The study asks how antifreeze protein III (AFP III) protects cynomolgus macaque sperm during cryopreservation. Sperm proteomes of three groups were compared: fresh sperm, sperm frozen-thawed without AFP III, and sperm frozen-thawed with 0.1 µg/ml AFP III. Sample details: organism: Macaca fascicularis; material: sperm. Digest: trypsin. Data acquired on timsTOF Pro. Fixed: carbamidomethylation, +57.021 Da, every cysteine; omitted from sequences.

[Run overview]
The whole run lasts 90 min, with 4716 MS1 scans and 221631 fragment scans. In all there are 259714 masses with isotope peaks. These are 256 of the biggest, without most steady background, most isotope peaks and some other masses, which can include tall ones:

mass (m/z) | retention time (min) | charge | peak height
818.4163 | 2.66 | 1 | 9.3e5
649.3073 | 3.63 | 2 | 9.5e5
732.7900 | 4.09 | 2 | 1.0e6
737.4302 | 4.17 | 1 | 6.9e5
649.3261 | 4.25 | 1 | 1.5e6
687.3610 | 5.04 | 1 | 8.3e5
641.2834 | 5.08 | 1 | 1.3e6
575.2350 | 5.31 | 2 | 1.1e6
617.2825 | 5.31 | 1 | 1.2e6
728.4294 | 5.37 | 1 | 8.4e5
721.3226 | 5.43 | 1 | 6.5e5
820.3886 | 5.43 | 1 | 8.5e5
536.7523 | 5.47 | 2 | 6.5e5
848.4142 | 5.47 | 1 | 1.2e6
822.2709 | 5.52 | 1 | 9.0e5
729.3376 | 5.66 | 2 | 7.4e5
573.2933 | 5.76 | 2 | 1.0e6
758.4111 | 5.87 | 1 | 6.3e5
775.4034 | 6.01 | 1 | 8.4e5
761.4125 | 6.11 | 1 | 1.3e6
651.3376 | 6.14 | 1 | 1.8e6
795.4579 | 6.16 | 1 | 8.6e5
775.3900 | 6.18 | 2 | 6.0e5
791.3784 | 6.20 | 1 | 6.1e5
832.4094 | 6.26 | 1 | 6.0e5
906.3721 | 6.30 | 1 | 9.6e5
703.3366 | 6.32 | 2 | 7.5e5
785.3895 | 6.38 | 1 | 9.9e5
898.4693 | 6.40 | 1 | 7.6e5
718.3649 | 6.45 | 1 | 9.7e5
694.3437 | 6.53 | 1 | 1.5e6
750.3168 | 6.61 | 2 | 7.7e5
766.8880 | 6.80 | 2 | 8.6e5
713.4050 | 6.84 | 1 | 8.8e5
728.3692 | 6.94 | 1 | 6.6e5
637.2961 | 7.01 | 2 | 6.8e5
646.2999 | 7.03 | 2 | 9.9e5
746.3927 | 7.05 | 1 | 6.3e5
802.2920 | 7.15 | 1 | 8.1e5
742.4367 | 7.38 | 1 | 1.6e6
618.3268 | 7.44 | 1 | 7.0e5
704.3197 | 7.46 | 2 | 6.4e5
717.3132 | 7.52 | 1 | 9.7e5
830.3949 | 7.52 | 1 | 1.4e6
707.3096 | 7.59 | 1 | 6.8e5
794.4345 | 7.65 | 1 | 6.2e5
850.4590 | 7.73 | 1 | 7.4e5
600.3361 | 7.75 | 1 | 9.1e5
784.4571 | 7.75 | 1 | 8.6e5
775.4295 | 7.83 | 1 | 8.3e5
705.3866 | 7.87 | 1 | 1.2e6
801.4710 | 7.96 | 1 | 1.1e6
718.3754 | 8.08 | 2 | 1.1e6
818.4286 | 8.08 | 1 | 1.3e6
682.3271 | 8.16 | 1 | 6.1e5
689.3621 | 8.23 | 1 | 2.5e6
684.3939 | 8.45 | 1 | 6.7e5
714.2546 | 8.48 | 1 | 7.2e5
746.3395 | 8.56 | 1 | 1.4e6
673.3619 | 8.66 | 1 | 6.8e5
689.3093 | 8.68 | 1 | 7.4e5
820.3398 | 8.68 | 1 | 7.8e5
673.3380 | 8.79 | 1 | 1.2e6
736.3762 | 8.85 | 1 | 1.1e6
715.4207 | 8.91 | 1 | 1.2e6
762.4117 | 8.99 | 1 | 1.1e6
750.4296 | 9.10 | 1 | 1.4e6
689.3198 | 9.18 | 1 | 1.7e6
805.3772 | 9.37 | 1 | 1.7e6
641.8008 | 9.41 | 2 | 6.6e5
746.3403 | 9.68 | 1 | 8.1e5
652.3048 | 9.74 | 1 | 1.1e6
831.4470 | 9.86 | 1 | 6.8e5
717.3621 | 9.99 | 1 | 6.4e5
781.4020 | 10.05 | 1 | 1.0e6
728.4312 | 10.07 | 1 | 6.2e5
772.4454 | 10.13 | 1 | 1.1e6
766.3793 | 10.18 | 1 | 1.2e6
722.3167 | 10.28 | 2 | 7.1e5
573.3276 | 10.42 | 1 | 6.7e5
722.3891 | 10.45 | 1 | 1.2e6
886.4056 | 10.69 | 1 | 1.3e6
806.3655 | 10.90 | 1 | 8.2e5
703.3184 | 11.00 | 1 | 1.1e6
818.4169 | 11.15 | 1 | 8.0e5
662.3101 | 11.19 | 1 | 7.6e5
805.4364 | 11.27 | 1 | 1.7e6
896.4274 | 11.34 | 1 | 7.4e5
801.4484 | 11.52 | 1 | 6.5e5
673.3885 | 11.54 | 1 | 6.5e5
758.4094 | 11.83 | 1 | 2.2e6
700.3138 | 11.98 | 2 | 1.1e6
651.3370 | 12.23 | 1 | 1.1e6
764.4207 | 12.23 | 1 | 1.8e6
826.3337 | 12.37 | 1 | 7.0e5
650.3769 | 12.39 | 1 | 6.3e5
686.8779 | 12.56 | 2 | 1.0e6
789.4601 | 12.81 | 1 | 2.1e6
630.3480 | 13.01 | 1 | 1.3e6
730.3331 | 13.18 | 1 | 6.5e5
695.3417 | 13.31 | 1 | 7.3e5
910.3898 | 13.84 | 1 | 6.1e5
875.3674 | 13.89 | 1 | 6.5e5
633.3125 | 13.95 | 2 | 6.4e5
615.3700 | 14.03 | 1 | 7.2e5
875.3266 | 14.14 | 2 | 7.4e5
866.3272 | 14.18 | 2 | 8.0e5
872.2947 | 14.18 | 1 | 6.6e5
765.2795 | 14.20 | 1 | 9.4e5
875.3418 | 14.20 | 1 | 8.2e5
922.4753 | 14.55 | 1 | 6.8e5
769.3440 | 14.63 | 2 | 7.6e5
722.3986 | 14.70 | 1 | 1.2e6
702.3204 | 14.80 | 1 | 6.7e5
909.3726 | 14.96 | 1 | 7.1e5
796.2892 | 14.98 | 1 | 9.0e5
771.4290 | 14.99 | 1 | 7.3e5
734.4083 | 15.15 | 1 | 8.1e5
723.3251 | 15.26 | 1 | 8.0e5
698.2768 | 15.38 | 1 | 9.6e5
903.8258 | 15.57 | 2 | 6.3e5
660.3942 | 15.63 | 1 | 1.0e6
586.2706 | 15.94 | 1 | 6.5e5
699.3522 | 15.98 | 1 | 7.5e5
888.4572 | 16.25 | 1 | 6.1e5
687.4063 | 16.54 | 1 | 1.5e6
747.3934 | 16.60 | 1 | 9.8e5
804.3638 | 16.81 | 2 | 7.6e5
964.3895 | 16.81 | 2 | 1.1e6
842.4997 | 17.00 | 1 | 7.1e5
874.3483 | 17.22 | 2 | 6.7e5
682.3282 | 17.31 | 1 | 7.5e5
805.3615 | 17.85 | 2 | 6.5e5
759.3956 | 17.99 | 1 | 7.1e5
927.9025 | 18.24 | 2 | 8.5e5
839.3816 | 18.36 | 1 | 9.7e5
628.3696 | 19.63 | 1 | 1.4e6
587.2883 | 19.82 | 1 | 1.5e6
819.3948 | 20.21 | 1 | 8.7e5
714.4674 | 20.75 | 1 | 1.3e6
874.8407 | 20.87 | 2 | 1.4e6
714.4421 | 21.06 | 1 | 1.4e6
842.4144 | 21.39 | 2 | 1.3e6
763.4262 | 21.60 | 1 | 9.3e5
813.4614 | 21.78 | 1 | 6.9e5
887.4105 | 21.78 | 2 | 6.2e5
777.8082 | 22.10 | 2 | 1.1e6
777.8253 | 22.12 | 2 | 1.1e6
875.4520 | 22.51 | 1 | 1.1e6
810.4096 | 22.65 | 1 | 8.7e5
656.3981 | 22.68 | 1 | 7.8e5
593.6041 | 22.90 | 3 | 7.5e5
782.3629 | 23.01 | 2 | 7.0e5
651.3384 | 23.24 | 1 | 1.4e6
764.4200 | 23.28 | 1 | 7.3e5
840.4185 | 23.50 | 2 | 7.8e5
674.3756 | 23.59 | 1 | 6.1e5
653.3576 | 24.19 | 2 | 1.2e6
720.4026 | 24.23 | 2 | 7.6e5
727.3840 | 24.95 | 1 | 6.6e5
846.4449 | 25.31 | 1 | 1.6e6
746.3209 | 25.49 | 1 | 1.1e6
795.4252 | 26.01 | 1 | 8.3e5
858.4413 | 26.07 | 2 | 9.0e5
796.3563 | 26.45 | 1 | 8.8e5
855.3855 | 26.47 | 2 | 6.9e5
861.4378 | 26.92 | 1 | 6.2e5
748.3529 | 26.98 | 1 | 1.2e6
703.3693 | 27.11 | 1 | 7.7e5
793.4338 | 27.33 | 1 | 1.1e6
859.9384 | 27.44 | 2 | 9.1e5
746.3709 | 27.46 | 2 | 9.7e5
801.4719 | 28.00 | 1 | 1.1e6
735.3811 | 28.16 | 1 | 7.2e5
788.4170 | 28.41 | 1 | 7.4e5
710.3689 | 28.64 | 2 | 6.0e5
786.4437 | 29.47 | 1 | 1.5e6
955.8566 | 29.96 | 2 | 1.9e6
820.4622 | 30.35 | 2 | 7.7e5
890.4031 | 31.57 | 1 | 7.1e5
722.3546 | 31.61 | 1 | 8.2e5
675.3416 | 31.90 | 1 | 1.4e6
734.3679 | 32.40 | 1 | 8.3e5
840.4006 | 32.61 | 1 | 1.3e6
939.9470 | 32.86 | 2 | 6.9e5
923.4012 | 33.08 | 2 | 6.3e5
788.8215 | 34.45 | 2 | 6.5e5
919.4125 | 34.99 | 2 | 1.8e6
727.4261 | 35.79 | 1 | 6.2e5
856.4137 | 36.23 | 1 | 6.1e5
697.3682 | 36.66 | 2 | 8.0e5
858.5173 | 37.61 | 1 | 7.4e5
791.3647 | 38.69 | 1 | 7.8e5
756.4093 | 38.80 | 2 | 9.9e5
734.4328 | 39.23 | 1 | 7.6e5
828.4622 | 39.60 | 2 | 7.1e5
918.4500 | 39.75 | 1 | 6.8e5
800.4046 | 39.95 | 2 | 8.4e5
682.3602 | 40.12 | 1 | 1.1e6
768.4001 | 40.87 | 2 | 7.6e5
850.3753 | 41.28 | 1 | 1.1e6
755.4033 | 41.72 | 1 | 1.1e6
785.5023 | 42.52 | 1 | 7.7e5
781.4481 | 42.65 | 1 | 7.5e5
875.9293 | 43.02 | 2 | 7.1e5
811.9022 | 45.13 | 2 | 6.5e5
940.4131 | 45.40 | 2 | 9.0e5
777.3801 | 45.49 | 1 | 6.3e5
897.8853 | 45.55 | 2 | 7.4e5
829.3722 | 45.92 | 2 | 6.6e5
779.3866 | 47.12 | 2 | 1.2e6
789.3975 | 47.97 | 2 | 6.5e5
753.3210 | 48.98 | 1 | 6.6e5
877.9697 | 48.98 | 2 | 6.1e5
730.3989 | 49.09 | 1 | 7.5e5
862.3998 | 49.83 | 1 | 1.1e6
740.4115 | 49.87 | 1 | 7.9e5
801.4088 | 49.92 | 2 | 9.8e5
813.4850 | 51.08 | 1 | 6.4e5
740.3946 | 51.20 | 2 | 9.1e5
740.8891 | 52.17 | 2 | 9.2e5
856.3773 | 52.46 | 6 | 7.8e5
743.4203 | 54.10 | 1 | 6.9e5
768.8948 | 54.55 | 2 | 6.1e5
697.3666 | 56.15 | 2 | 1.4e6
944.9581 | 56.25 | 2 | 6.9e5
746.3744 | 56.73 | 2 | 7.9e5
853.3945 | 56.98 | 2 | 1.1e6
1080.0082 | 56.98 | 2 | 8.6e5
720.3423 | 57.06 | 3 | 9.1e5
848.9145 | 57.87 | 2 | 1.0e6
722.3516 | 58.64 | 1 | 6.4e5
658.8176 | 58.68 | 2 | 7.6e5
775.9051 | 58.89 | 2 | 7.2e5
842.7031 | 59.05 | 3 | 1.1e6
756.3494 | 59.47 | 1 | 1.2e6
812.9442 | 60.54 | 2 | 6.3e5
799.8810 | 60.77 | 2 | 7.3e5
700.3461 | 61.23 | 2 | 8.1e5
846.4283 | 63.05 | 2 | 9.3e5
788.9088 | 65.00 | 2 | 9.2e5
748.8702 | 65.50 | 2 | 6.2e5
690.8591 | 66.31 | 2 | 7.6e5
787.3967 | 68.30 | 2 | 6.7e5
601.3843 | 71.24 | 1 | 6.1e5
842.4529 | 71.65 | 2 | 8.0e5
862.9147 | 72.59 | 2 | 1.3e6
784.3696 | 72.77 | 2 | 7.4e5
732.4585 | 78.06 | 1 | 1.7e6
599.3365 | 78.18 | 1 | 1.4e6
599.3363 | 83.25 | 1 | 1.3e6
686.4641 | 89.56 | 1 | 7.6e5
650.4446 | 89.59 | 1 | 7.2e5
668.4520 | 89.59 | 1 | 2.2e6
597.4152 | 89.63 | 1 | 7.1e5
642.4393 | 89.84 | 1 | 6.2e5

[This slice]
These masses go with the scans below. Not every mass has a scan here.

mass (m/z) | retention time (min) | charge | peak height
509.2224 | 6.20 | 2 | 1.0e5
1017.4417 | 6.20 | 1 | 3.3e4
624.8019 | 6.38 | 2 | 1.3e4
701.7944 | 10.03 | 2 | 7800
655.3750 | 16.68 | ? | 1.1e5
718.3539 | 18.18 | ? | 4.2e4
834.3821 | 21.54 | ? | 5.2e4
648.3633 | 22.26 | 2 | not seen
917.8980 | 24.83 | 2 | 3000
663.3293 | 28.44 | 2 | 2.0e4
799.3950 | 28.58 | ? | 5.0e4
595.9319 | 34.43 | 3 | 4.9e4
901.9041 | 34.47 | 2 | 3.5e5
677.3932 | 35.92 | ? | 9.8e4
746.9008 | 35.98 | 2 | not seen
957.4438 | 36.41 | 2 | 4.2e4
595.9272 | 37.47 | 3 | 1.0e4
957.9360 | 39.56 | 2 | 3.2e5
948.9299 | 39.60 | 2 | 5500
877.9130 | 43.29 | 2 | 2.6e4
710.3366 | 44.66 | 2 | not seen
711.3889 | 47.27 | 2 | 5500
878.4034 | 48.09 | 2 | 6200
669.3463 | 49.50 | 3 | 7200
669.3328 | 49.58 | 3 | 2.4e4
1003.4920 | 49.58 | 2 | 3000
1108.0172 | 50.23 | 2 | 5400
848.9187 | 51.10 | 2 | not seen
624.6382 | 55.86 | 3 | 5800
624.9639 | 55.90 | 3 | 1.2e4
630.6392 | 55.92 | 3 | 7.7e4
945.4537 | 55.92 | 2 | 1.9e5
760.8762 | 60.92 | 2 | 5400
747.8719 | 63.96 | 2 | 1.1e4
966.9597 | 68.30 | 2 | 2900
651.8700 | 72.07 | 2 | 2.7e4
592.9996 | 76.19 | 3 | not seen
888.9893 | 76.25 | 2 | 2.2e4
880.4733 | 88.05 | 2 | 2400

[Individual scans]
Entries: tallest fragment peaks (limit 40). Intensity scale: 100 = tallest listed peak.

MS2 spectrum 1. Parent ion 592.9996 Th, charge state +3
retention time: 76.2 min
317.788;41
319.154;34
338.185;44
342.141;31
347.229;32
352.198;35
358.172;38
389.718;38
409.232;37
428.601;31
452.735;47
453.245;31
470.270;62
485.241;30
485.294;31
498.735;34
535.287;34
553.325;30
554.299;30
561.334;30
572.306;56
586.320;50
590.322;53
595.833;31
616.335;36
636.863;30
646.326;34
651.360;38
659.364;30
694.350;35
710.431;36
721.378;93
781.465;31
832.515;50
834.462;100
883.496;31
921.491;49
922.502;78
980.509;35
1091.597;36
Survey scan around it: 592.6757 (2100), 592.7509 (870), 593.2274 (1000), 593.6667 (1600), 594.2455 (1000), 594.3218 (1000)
Labelled peaks:
- 347.229: y3
- 721.378: y6
- 834.462: y7
- 921.491: y8
- 1091.597: y10
- 616.335: y5-H2O
- 452.735: y8-NH3 2+
- 586.320: y11-NH3 2+
- 358.172: b3-NH3
- 470.270: b4-H2O
- 572.306: b5-NH3
Matches:
#1 QFVLTPLGSLSWTTVK (prob. 0.90)

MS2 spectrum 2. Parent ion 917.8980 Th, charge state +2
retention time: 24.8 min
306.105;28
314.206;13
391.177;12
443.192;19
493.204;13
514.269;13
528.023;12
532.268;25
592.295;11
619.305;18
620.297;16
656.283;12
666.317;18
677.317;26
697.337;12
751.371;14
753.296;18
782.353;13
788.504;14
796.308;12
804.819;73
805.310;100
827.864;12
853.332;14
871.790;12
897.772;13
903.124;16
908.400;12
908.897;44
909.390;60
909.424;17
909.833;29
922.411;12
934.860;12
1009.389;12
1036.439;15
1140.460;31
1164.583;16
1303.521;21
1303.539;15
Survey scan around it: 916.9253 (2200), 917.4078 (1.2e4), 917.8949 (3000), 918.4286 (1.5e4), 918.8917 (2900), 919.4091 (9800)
Labelled peaks:
- 619.305: y5
- 782.353: y6
- 1140.460: y9
- 1303.539: y10
- 804.819: y12 2+
- 314.206: b3
- 532.268: b4
- 796.308: y12-NH3 2+
- 514.269: b4-H2O
- 677.317: b5-H2O
- 1036.439: b8-NH3
- 908.897: precursor-H2O 2+
- 909.390: precursor-NH3 2+
- 306.105: SW(diox) internal
Matches:
#1 LISW(diox)YDNEYGYSHR (prob. 0.40)
#2 something else (prob. 0.60)

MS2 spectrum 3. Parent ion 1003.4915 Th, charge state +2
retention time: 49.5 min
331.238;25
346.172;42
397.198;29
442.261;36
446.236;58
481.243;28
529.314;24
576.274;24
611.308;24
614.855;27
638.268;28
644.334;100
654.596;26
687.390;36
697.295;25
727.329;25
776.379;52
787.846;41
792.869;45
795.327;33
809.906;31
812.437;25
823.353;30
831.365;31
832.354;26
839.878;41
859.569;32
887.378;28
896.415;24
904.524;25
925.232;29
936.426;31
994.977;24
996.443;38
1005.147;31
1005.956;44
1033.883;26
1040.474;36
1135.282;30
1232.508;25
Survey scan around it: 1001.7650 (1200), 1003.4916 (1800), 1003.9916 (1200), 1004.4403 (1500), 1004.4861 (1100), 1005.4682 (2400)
Labelled peaks:
- 331.238: y3
- 687.390: y6
- 839.878: y14 2+
- 442.261: b4
- 831.365: y14-NH3 2+
- 994.977: precursor-NH3 2+
Matches:
#1 TILNMMEENDKLENIAK (prob. 0.90)

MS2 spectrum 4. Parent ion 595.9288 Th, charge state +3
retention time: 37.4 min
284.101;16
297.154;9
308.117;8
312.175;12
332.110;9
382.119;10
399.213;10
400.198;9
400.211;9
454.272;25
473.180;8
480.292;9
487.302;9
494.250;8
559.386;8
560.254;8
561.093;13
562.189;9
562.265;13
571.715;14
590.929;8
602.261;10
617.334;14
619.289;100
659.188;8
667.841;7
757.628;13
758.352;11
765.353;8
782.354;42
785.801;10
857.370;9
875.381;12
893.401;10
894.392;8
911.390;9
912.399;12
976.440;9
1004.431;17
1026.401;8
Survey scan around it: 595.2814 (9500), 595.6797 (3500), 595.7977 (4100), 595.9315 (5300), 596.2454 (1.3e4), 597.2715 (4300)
Labelled peaks:
- 312.175: y2
- 399.213: y3
- 562.265: y4
- 619.289: y5
- 782.354: y6
- 911.390: y7
- 875.381: b7
- 1004.431: b8
- 602.261: y5-NH3
- 893.401: y7-H2O
- 857.370: b7-H2O
- 562.189: WYDN(-nh3) internal
Matches:
#1 LISWYDN(-nh3)EYGYSHR (prob. 0.35)
#2 something else (prob. 0.65)

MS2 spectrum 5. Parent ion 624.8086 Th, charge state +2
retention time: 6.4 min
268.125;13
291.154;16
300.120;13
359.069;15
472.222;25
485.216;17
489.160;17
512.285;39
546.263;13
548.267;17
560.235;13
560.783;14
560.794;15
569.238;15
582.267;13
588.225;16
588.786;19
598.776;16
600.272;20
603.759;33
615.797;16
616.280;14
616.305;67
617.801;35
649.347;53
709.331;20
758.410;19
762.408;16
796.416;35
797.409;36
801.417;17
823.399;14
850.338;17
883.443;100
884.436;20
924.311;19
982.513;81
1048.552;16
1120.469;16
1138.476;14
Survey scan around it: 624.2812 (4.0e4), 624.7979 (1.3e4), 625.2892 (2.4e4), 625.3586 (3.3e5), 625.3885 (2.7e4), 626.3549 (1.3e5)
Labelled peaks:
- 512.285: y4
- 649.347: y5
- 796.416: y6
- 883.443: y7
- 982.513: y8
- 600.272: b5
- 582.267: b5-H2O
Matches:
#1 EHVSFHHSIR (prob. 0.99)

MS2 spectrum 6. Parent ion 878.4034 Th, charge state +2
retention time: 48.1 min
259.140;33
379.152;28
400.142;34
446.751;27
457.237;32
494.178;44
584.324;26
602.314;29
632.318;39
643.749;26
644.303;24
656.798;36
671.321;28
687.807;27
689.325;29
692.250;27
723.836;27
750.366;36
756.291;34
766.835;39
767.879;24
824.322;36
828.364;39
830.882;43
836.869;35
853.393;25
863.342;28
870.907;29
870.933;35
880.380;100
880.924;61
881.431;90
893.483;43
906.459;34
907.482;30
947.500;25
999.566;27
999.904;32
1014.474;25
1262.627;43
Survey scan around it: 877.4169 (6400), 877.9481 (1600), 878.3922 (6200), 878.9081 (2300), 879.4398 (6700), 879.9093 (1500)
Labelled peaks:
- 893.483: y7
- 1262.627: y11
- 689.325: y12 2+
- 863.342: b8
- 947.500: y8-NH3
Matches:
#1 SYQDPSNAQ(deam)FLESIR (prob. 0.35)
#2 something else (prob. 0.65)

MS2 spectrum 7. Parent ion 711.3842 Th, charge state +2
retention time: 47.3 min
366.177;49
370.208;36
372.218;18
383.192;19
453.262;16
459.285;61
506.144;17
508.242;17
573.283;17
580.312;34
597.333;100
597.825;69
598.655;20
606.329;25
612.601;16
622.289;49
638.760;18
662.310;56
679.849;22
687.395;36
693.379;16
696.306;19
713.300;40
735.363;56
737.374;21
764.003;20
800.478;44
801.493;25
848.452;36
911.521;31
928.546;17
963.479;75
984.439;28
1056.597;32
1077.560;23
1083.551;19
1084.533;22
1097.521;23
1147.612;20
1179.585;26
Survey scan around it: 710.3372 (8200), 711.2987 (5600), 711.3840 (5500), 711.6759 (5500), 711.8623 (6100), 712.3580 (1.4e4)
Labelled peaks:
- 459.285: y4
- 687.395: y6
- 800.478: y7
- 928.546: y8
- 1056.597: y9
- 597.333: y10 2+
- 366.177: b3
- 622.289: b5
- 735.363: b6
- 848.452: b7
- 963.479: b8
- 1147.612: b10
- 911.521: y8-NH3
- 370.208: QQL internal
Matches:
#1 VEHQQLLDLAQK (prob. 0.99)

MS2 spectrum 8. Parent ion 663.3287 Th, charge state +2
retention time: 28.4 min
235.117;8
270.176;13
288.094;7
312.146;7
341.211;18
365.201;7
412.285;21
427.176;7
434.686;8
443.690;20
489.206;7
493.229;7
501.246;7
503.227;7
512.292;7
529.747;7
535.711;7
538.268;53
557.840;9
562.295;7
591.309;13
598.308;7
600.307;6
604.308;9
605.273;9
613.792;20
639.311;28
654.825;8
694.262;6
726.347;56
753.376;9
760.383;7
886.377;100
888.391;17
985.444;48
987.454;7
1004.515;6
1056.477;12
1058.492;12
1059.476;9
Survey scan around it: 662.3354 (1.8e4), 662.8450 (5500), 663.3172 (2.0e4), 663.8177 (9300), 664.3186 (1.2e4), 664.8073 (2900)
Labelled peaks:
- 538.268: y4
- 639.311: y5
- 726.347: y6
- 886.377: y7
- 443.690: y7 2+
- 985.444: y8
- 493.229: y8 2+
- 1056.477: y9
- 613.792: y11 2+
- 270.176: b3
- 341.211: b4
- 600.307: b6
- 434.686: y7-H2O 2+
- 605.273: y11-NH3 2+
- 654.825: precursor-NH3 2+
- 235.117: PH internal
Matches:
#1 VGLAVCSTPHER (prob. 0.99)

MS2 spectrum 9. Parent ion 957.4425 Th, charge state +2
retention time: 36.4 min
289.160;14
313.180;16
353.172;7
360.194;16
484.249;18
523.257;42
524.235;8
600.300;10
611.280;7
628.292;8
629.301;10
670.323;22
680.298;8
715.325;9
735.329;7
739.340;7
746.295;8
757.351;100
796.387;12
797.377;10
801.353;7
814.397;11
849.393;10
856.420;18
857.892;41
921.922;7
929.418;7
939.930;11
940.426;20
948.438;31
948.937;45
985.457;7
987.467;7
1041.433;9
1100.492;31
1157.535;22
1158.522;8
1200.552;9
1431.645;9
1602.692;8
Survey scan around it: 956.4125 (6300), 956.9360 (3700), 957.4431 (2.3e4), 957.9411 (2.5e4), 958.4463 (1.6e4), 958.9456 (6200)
Labelled peaks:
- 289.160: y2
- 360.194: y3
- 523.257: y4
- 670.323: y5
- 757.351: y6
- 856.420: y7
- 985.457: y8
- 1100.492: y9
- 801.353: y15 2+
- 857.892: y16 2+
- 921.922: y17 2+
- 313.180: b3
- 484.249: b5
- 628.292: b7
- 715.325: b8
- 814.397: b9
- 929.418: b10
- 1157.535: b12
- 739.340: y6-H2O
- 849.393: y16-NH3 2+
- 353.172: b4-NH3
- 524.235: b6-NH3
- 611.280: b7-NH3
- 796.387: b9-H2O
- 797.377: b9-NH3
- 1041.433: b11-NH3
- 600.300: a7
- 948.438: precursor-H2O 2+
- 948.937: precursor-NH3 2+
Matches:
#1 AQLGNGSSVDEVSFYANR (prob. 0.99)

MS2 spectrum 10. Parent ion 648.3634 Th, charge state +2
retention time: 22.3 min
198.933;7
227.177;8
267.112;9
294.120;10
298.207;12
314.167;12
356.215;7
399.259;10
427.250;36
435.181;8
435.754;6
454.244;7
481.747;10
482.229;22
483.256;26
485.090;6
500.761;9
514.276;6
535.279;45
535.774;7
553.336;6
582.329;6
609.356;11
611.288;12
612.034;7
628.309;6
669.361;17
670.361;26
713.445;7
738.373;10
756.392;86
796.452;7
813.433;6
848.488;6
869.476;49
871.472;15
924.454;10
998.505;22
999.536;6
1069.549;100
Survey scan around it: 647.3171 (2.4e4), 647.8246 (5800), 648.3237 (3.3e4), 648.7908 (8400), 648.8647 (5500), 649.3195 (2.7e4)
Labelled peaks:
- 483.256: y4
- 582.329: y5
- 669.361: y6
- 756.392: y7
- 869.476: y8
- 998.505: y9
- 1069.549: y10
- 535.279: y10 2+
- 298.207: b3
- 427.250: b4
- 738.373: y7-H2O
- 609.356: b6-H2O
- 314.167: LAE internal
Matches:
#1 LLAEISSVAHQK (prob. 0.99)

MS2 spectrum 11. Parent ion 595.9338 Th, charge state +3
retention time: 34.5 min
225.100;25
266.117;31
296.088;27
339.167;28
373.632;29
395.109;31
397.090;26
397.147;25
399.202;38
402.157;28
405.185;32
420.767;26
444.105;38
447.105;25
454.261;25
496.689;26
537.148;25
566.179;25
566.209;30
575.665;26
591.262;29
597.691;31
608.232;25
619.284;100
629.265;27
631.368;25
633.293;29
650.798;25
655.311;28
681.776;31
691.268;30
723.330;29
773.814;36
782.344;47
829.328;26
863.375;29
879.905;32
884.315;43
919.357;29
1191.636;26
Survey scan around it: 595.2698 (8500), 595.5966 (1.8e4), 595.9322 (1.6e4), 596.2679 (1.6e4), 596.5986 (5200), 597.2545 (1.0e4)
Labelled peaks: none made
Matches: no peptide assigned

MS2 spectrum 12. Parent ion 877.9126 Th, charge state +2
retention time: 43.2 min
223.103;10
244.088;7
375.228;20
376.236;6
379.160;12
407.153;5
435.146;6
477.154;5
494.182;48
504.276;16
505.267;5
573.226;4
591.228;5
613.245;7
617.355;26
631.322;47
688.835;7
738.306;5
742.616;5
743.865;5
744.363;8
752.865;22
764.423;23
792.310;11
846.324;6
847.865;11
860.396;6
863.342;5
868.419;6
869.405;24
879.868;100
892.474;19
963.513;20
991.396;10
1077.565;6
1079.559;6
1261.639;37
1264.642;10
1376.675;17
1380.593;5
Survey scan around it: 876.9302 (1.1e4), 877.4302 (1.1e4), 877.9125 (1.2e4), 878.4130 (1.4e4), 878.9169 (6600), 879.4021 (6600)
Labelled peaks:
- 375.228: y3
- 504.276: y4
- 617.355: y5
- 764.423: y6
- 892.474: y7
- 963.513: y8
- 1077.565: y9
- 1261.639: y11
- 631.322: y11 2+
- 1376.675: y12
- 688.835: y12 2+
- 752.865: y13 2+
- 379.160: b3
- 494.182: b4
- 591.228: b5
- 792.310: b7
- 863.342: b8
- 991.396: b9
- 1380.593: b12
- 743.865: y13-H2O 2+
- 477.154: b4-NH3
- 573.226: b5-H2O
- 846.324: b8-NH3
- 223.103: a2
- 869.405: precursor-NH3 2+
- 244.088: QD internal
- 407.153: YQD internal
- 744.363: y13-H2O 2+ iso1
Matches:
#1 SYQDPSNAQFLESIR (prob. 0.99)

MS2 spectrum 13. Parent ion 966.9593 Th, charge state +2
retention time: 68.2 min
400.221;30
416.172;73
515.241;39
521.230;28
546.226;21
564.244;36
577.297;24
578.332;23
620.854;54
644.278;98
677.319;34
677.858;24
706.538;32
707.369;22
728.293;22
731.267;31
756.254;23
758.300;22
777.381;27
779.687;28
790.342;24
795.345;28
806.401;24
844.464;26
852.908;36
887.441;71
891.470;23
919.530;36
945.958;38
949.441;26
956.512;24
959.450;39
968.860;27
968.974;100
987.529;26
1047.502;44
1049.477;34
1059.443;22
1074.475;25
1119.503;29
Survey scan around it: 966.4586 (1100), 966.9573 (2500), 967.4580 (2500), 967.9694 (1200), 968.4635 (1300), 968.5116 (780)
Labelled peaks:
- 564.244: y4
- 677.319: y5
- 1047.502: y8
- 416.172: b3
- 515.241: b4
- 644.278: b5
- 546.226: y4-H2O
Matches:
#1 DK(carb)EVEELLQEIQCEK (prob. 0.35)
#2 something else (prob. 0.65)

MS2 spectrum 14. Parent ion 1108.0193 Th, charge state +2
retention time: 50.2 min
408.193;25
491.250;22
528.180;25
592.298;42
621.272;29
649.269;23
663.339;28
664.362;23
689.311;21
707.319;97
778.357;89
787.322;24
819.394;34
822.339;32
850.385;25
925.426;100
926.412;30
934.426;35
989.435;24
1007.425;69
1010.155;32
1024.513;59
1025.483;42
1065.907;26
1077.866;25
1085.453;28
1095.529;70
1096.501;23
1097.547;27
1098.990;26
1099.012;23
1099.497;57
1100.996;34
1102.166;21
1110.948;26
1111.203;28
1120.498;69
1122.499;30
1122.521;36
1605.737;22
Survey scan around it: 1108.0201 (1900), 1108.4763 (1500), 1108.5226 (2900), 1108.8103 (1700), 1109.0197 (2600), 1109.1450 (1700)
Labelled peaks:
- 491.250: y4
- 592.298: y5
- 663.339: y6
- 778.357: y7
- 925.426: y8
- 1024.513: y9
- 1095.529: y10
- 819.394: y15 2+
- 934.426: y17 2+
- 707.319: b6
- 822.339: b7
- 1007.425: b9
- 1120.498: b10
- 689.311: b6-H2O
- 1605.737: b15-H2O
- 1099.012: precursor-H2O 2+
- 1099.497: precursor-NH3 2+
Matches:
#1 AYLTEEN(deam)GQIAVFDATNTTR (prob. 0.95)

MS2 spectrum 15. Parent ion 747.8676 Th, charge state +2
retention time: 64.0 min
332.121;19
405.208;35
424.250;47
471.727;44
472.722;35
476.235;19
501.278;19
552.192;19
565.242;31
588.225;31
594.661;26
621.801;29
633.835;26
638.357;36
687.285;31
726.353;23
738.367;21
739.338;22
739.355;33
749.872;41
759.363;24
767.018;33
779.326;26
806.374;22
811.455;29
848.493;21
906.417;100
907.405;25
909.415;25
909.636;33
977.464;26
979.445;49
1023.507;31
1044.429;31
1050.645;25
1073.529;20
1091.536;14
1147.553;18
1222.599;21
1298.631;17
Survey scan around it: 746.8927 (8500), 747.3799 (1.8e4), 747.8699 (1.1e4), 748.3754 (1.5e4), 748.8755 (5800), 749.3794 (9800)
Labelled peaks:
- 565.242: y5
- 906.417: y8
- 977.464: y9
- 1147.553: y11
- 405.208: b4
- 1073.529: y10-NH3
- 739.355: precursor-NH3 2+
Matches:
#1 SIFGLAPMLSDTDK (prob. 0.80)
#2 something else (prob. 0.20)

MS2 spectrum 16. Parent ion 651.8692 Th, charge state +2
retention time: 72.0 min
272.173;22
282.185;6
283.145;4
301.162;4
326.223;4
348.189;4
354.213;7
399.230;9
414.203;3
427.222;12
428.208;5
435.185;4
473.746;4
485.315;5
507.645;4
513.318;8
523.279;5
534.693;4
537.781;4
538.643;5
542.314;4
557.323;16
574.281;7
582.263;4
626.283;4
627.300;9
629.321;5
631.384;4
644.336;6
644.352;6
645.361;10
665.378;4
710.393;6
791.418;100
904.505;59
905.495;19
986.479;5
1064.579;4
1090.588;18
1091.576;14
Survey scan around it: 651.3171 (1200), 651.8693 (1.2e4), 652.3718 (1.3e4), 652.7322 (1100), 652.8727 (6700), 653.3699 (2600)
Labelled peaks:
- 557.323: y5
- 644.352: y6
- 791.418: y7
- 904.505: y8
- 1090.588: y9
- 399.230: b3
- 348.189: IFS internal
Matches:
#1 VLWIFSPIEAK (prob. 0.99)

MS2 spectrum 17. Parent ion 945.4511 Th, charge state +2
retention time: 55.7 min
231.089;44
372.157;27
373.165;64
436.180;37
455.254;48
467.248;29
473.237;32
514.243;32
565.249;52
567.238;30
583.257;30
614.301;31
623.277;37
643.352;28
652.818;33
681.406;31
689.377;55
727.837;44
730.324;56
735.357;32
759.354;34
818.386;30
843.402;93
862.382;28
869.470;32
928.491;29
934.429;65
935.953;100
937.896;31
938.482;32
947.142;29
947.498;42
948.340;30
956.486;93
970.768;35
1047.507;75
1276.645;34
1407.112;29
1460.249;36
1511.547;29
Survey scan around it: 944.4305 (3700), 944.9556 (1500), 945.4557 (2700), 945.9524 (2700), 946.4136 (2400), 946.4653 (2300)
Labelled peaks:
- 436.180: y3
- 934.429: y7
- 1047.507: y8
- 373.165: b3
- 730.324: b6
- 843.402: b7
- 956.486: b8
- 583.257: b5-H2O
- 938.482: b8-H2O
- 928.491: a8
Matches:
#1 DKEVEELLQEIQCEK (prob. 0.90)

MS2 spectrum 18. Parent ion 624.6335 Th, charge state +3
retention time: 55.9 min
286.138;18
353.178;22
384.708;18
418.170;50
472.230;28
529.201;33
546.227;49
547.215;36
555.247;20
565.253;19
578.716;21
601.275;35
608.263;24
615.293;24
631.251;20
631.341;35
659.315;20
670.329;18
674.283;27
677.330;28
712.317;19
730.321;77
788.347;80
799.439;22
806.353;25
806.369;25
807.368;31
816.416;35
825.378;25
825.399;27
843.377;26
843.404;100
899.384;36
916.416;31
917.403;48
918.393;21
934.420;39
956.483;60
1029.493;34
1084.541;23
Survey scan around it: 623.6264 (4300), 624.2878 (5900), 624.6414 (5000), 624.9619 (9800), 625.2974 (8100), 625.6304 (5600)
Compared with scan 17, this peptide measures about 18.01 Da lighter. The peaks in common include that scan's b6, b7 and b8. Moved by the same mass: that scan's y3 to 418.170, y7 to 916.416, y8 to 1029.493.
Labelled peaks:
- 418.170: y3
- 546.227: y4
- 659.315: y5
- 788.347: y6
- 916.416: y7
- 1029.493: y8
- 472.230: b4
- 601.275: b5
- 730.321: b6
- 843.404: b7
- 956.483: b8
- 1084.541: b9
- 529.201: y4-NH3
- 899.384: y7-NH3
- 806.369: y13-NH3 2+
- 712.317: b6-H2O
- 825.399: b7-H2O
Matches:
#1 DKEVEELLQEIQCE(-h2o)K (prob. 0.90)

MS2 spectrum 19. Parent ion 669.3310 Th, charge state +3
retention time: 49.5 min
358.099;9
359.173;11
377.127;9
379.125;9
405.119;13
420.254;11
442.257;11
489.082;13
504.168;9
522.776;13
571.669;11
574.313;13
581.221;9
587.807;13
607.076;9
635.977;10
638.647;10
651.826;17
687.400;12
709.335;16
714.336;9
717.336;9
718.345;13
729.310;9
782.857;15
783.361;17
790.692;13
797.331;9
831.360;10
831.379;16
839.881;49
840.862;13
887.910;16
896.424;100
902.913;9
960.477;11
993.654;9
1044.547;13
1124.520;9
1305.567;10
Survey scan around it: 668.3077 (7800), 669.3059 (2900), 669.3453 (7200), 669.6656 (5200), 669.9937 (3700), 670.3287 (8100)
The same neutral mass as scan 3, at another charge and at about the same time. The peaks in common include scan 3's b4, y6 and y14 2+.
Labelled peaks:
- 574.313: y5
- 687.400: y6
- 1044.547: y9
- 522.776: y9 2+
- 651.826: y11 2+
- 717.336: y12 2+
- 782.857: y13 2+
- 839.881: y14 2+
- 896.424: y15 2+
- 442.257: b4
- 831.379: y14-NH3 2+
- 887.910: y15-NH3 2+
- 359.173: LNM internal
- 377.127: NMM internal
- 504.168: MEEN internal
- 783.361: y13 2+ iso1
Matches:
#1 TILNMMEENDKLENIAK (prob. 0.90)

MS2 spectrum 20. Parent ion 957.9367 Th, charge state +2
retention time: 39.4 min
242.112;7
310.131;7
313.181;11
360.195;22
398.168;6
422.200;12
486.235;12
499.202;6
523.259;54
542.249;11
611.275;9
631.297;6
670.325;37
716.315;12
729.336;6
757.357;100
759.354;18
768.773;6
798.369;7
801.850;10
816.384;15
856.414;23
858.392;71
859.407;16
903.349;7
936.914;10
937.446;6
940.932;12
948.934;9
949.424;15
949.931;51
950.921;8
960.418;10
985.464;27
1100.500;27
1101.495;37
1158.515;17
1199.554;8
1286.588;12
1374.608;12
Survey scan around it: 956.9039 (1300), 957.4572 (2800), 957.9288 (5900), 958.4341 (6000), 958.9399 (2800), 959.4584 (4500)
Against scan 9, the neutral mass is about 0.99 Da heavier. Recurring here: that scan's b3, y3, y4, y5, y6, y7, y8 and y9. Moved by the same mass, divided by the ion's charge: scan 9's b8 to 716.315, b12 to 1158.515, y15 2+ to 801.850, y16 2+ to 858.392.
Labelled peaks:
- 360.195: y3
- 523.259: y4
- 670.325: y5
- 757.357: y6
- 856.414: y7
- 985.464: y8
- 1100.500: y9
- 1199.554: y10
- 1286.588: y11
- 801.850: y15 2+
- 858.392: y16 2+
- 313.181: b3
- 542.249: b6
- 716.315: b8
- 1158.515: b12
- 611.275: b7-H2O
- 798.369: b9-NH3
- 1374.608: b14-H2O
- 948.934: precursor-H2O 2+
- 949.424: precursor-NH3 2+
- 398.168: SFY internal
Matches:
#1 AQLGN(deam)GSSVDEVSFYANR (prob. 0.98)

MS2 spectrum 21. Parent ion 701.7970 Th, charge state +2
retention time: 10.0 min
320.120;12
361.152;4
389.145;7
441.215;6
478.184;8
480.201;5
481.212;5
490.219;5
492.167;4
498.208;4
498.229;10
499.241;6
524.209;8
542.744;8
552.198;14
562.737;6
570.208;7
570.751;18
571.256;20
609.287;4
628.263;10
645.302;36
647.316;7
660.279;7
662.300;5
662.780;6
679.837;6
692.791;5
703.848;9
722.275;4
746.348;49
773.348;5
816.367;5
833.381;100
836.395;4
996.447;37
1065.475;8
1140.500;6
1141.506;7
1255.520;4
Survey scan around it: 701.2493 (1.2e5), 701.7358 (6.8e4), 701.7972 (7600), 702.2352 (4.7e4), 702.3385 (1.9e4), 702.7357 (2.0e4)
Labelled peaks:
- 441.215: y3
- 645.302: y5
- 746.348: y6
- 833.381: y7
- 996.447: y8
- 1140.500: y10
- 570.751: y10 2+
- 1255.520: y11
- 628.263: y11 2+
- 320.120: b3
- 570.208: b5
- 481.212: y4-NH3
- 389.145: b4-H2O
- 552.198: b5-H2O
- 692.791: precursor-H2O 2+
- 571.256: y10 2+ iso1
- 1141.506: y10 iso1
Matches:
#1 FDGSYSTFGEHR (prob. 0.99)

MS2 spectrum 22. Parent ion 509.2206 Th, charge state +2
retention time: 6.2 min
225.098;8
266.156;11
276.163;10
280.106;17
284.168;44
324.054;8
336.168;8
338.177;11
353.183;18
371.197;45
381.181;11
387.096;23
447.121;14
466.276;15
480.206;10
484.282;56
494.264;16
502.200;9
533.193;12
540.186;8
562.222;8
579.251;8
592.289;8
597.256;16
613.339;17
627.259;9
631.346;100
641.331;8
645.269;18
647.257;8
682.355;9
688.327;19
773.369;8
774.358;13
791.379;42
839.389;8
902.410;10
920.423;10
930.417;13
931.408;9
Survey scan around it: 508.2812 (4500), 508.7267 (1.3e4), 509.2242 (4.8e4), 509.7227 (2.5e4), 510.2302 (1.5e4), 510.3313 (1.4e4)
Labelled peaks:
- 284.168: y2
- 371.197: y3
- 484.282: y4
- 631.346: y5
- 791.379: y6
- 920.423: y7
- 387.096: b3
- 647.257: b5
- 266.156: y2-H2O
- 353.183: y3-H2O
- 466.276: y4-H2O
- 613.339: y5-H2O
- 773.369: y6-H2O
- 774.358: y6-NH3
- 902.410: y7-H2O
- 338.177: LSH internal
Matches:
#1 N(-nh3)ECFLSHK (prob. 0.90)

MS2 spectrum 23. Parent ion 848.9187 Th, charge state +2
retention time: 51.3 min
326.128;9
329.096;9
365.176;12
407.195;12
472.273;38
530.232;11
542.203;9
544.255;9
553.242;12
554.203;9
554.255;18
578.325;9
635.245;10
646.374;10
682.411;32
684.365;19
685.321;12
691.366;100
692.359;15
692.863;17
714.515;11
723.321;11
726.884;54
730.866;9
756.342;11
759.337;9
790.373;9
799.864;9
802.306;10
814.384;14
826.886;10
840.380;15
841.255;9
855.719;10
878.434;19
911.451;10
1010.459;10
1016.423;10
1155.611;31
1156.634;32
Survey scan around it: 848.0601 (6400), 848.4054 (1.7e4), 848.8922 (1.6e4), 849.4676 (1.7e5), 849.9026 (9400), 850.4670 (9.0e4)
Labelled peaks:
- 472.273: y4
- 682.411: y6
- 578.325: y10 2+
- 691.366: y12 2+
- 726.884: y13 2+
- 542.203: b5
- 684.365: PTQFPI internal
Matches:
#1 DEAPEPTQFPIPEVK (prob. 0.90)

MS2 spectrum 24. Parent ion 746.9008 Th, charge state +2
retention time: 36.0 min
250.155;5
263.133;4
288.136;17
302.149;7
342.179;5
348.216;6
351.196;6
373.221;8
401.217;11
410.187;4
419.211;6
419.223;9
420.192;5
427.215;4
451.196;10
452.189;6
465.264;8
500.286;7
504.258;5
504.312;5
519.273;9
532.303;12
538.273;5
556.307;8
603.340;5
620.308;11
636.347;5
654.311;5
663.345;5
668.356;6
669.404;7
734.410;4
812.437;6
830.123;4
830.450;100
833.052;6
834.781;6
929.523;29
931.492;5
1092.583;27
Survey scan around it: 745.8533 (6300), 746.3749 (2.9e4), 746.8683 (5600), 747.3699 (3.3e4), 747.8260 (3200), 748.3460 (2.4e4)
Labelled peaks:
- 519.273: y4
- 830.450: y7
- 929.523: y8
- 465.264: y8 2+
- 1092.583: y9
- 603.340: y10 2+
- 288.136: b3
- 401.217: b4
- 663.345: b6
- 812.437: y7-H2O
- 373.221: a4
- 427.215: PLTD internal
Matches:
#1 MGVIYVPLTDKEK (prob. 0.90)

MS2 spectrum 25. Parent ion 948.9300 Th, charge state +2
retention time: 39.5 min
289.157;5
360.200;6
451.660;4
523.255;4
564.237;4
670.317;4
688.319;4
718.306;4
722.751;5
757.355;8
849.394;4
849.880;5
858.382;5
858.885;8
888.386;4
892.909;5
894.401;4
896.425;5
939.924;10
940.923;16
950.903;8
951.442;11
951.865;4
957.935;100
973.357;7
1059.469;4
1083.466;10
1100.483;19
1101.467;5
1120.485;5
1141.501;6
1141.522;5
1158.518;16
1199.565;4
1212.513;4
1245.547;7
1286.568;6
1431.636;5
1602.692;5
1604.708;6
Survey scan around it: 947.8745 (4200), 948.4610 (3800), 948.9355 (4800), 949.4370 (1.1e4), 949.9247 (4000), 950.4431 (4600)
Labelled peaks:
- 289.157: y2
- 360.200: y3
- 523.255: y4
- 670.317: y5
- 757.355: y6
- 1100.483: y9
- 1199.565: y10
- 1286.568: y11
- 849.394: y16 2+
- 1083.466: y9-NH3
- 894.401: b10-H2O
- 939.924: precursor-H2O 2+
Matches:
#1 AQLGN(-nh3)GSSVDEVSFYANR (prob. 0.25)
#2 AQ(-nh3)LGNGSSVDEVSFYANR (prob. 0.10)
#3 something else (prob. 0.65)

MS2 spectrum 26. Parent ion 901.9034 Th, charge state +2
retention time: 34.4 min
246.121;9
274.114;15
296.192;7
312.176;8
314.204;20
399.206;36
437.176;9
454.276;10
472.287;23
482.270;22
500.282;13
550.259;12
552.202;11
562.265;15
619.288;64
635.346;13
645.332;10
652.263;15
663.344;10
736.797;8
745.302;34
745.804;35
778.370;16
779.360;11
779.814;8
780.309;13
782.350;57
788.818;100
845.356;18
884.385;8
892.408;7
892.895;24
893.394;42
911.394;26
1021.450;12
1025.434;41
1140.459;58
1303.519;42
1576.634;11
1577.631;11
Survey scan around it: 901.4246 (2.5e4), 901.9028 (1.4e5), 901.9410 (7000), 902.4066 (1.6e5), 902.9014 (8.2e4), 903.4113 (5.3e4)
Labelled peaks:
- 312.176: y2
- 399.206: y3
- 562.265: y4
- 619.288: y5
- 782.350: y6
- 911.394: y7
- 1025.434: y8
- 1140.459: y9
- 1303.519: y10
- 652.263: y10 2+
- 745.302: y11 2+
- 1576.634: y12
- 788.818: y12 2+
- 845.356: y13 2+
- 314.204: b3
- 500.282: b4
- 663.344: b5
- 778.370: b6
- 892.408: b7
- 1021.450: b8
- 779.814: y12-H2O 2+
- 780.309: y12-NH3 2+
- 296.192: b3-H2O
- 482.270: b4-H2O
- 645.332: b5-H2O
- 472.287: a4
- 635.346: a5
- 892.895: precursor-H2O 2+
- 893.394: precursor-NH3 2+
- 246.121: SW-CO internal
- 274.114: SW internal
- 437.176: SWY internal
- 550.259: ISWY internal
- 552.202: SWYD internal
- 745.804: y11 2+ iso1
- 1577.631: y12 iso1
Matches:
#1 LISWYDNEYGYSHR (prob. 0.99)

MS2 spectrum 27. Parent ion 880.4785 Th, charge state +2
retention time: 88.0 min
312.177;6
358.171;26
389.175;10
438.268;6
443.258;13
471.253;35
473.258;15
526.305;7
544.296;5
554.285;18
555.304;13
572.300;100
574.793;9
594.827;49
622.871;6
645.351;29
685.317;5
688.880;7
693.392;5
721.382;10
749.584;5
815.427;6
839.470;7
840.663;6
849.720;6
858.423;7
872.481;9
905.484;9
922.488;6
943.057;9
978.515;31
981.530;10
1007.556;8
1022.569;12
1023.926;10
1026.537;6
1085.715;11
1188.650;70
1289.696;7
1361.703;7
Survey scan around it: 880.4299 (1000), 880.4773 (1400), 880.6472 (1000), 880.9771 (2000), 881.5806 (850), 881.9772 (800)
Labelled peaks:
- 721.382: y6
- 978.515: y9
- 1188.650: y11
- 594.827: y11 2+
- 1289.696: y12
- 645.351: y12 2+
- 358.171: b3
- 471.253: b4
- 572.300: b5
- 554.285: b5-H2O
- 443.258: a4
- 389.175: WTT internal
- 555.304: PLGSLS internal
Matches:
#1 (pyro)-QFVLTPLGSLSWTTVK (prob. 0.90)

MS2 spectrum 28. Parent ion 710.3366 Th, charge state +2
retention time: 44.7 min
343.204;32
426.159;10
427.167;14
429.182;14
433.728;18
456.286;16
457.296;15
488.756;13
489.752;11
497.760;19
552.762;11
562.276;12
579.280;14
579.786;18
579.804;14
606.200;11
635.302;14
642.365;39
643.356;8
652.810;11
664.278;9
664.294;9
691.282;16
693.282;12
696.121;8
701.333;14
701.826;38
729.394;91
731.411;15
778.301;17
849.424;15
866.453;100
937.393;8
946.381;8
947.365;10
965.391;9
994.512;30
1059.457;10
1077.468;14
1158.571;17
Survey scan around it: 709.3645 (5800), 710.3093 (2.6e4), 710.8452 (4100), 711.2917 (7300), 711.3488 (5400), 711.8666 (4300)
Labelled peaks:
- 343.204: y3
- 456.286: y4
- 642.365: y5
- 729.394: y6
- 866.453: y7
- 433.728: y7 2+
- 994.512: y8
- 497.760: y8 2+
- 579.280: y9 2+
- 426.159: b3
- 691.282: b5
- 778.301: b6
- 1077.468: b8
- 849.424: y7-NH3
- 488.756: y8-H2O 2+
- 946.381: b7-H2O
- 947.365: b7-NH3
- 1059.457: b8-H2O
- 701.333: precursor-H2O 2+
- 701.826: precursor-NH3 2+
- 429.182: YQH internal
- 579.786: y9 2+ iso1
Matches:
#1 DFYQHSWLPAR (prob. 0.99)

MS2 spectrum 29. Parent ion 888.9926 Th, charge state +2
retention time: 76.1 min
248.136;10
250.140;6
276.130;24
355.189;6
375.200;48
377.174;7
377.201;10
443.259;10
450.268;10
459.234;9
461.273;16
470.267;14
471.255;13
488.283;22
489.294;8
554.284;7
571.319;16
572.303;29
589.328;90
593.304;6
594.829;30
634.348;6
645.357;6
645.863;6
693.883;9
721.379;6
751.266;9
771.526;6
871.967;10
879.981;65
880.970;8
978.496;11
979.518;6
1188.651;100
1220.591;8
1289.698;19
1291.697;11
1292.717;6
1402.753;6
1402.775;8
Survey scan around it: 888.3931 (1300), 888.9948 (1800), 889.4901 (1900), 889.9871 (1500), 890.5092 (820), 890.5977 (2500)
Against scan 27, this peptide measures about 17.03 Da heavier. Shared peaks include scan 27's y6, y11, y11 2+, y12 and y12 2+. Moved by the same mass: scan 27's b3 to 375.200, b4 to 488.283, b5 to 589.328.
Labelled peaks:
- 634.348: y5
- 721.379: y6
- 1188.651: y11
- 594.829: y11 2+
- 1289.698: y12
- 645.357: y12 2+
- 1402.775: y13
- 276.130: b2
- 375.200: b3
- 488.283: b4
- 589.328: b5
- 470.267: b4-H2O
- 471.255: b4-NH3
- 571.319: b5-H2O
- 572.303: b5-NH3
- 248.136: a2
- 879.981: precursor-H2O 2+
- 461.273: FVLT internal
- 645.863: y12 2+ iso1
Matches:
#1 QFVLTPLGSLSWTTVK (prob. 0.90)

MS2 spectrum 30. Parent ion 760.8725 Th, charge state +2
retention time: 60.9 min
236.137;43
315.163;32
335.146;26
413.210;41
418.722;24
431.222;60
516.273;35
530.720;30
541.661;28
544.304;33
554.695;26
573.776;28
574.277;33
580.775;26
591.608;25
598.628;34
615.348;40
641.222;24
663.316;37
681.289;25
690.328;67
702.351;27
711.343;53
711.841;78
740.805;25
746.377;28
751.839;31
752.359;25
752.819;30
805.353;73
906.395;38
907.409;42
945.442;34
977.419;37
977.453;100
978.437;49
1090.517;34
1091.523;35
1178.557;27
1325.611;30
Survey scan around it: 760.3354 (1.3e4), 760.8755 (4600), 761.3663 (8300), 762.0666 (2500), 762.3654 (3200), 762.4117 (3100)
Labelled peaks:
- 335.146: y2
- 690.328: y5
- 805.353: y6
- 906.395: y7
- 977.453: y8
- 1090.517: y9
- 711.343: y12 2+
- 431.222: b4
- 544.304: b5
- 615.348: b6
- 945.442: b9
- 580.775: y10-NH3 2+
- 702.351: y12-H2O 2+
- 413.210: b4-H2O
- 752.359: precursor-NH3 2+
- 516.273: PFSIA internal
- 711.841: y12 2+ iso1
- 1091.523: y9 iso1
Matches:
#1 VPFSIATDNLQCR (prob. 0.99)

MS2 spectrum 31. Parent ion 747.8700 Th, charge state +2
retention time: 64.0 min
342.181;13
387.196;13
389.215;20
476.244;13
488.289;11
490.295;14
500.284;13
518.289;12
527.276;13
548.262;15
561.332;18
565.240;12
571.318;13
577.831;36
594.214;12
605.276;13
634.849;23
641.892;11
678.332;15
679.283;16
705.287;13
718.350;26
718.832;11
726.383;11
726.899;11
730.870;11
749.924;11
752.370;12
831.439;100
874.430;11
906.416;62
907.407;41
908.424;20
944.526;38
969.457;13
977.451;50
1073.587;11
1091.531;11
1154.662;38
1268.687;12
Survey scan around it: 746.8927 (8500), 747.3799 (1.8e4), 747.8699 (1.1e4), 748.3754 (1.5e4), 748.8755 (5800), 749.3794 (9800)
Labelled peaks:
- 565.240: y5
- 678.332: y6
- 906.416: y8
- 977.451: y9
- 518.289: b5
- 387.196: b4-H2O
- 500.284: b5-H2O
- 571.318: b6-H2O
- 490.295: a5
- 342.181: PML internal
- 389.215: FGLA internal
Matches:
#1 SIFGLAPMLSDTDK (prob. 0.90)

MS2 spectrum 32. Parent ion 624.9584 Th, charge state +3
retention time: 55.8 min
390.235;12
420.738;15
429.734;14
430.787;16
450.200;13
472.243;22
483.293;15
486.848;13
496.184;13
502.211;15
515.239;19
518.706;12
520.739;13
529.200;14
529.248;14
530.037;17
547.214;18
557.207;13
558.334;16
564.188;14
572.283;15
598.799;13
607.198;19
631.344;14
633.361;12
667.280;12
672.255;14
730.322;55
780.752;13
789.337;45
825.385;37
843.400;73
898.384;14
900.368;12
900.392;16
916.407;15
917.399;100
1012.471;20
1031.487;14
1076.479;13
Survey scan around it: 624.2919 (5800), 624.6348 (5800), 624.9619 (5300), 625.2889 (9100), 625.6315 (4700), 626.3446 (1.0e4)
Labelled peaks:
- 547.214: y4
- 789.337: y6
- 917.399: y7
- 572.283: y9 2+
- 472.243: b4
- 730.322: b6
- 843.400: b7
- 529.200: y4-H2O
- 900.368: y7-NH3
- 450.200: y7-H2O 2+
- 1012.471: y8-H2O
- 825.385: b7-H2O
Matches:
#1 DKEVEELLQEIQ(-nh3)CEK (prob. 0.35)
#2 something else (prob. 0.65)

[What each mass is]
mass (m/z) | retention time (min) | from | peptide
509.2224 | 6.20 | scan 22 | N(-nh3)ECFLSHK
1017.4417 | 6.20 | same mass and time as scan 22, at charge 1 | N(-nh3)ECFLSHK
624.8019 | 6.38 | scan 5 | EHVSFHHSIR
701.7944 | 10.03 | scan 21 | FDGSYSTFGEHR
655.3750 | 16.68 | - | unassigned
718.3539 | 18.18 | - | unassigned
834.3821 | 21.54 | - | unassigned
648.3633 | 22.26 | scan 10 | LLAEISSVAHQK
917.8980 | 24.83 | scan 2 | LISW(diox)YDNEYGYSHR (only a guess)
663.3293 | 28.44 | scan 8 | VGLAVCSTPHER
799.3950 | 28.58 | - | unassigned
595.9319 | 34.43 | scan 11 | unassigned
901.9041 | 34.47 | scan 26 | LISWYDNEYGYSHR
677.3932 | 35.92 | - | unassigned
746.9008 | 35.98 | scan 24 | MGVIYVPLTDKEK
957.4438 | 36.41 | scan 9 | AQLGNGSSVDEVSFYANR
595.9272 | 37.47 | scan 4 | LISWYDN(-nh3)EYGYSHR (only a guess)
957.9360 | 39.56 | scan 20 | AQLGN(deam)GSSVDEVSFYANR
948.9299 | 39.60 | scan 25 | AQLGN(-nh3)GSSVDEVSFYANR (only a guess)
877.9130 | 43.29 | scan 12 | SYQDPSNAQFLESIR
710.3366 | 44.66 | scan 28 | DFYQHSWLPAR
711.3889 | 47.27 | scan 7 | VEHQQLLDLAQK
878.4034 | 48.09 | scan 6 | SYQDPSNAQ(deam)FLESIR (only a guess)
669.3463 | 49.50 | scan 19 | TILNMMEENDKLENIAK
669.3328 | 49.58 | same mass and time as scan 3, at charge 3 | TILNMMEENDKLENIAK
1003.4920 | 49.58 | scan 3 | TILNMMEENDKLENIAK
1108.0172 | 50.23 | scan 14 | AYLTEEN(deam)GQIAVFDATNTTR
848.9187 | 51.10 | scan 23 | DEAPEPTQFPIPEVK
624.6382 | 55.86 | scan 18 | DKEVEELLQEIQCE(-h2o)K
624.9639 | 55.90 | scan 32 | DKEVEELLQEIQ(-nh3)CEK (only a guess)
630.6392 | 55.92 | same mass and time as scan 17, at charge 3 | DKEVEELLQEIQCEK
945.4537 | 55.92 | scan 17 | DKEVEELLQEIQCEK
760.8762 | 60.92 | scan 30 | VPFSIATDNLQCR
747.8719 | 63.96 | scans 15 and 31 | SIFGLAPMLSDTDK
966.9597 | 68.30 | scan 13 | DK(carb)EVEELLQEIQCEK (only a guess)
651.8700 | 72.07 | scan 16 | VLWIFSPIEAK
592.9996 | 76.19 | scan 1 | QFVLTPLGSLSWTTVK
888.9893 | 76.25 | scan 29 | QFVLTPLGSLSWTTVK
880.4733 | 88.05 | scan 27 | (pyro)-QFVLTPLGSLSWTTVK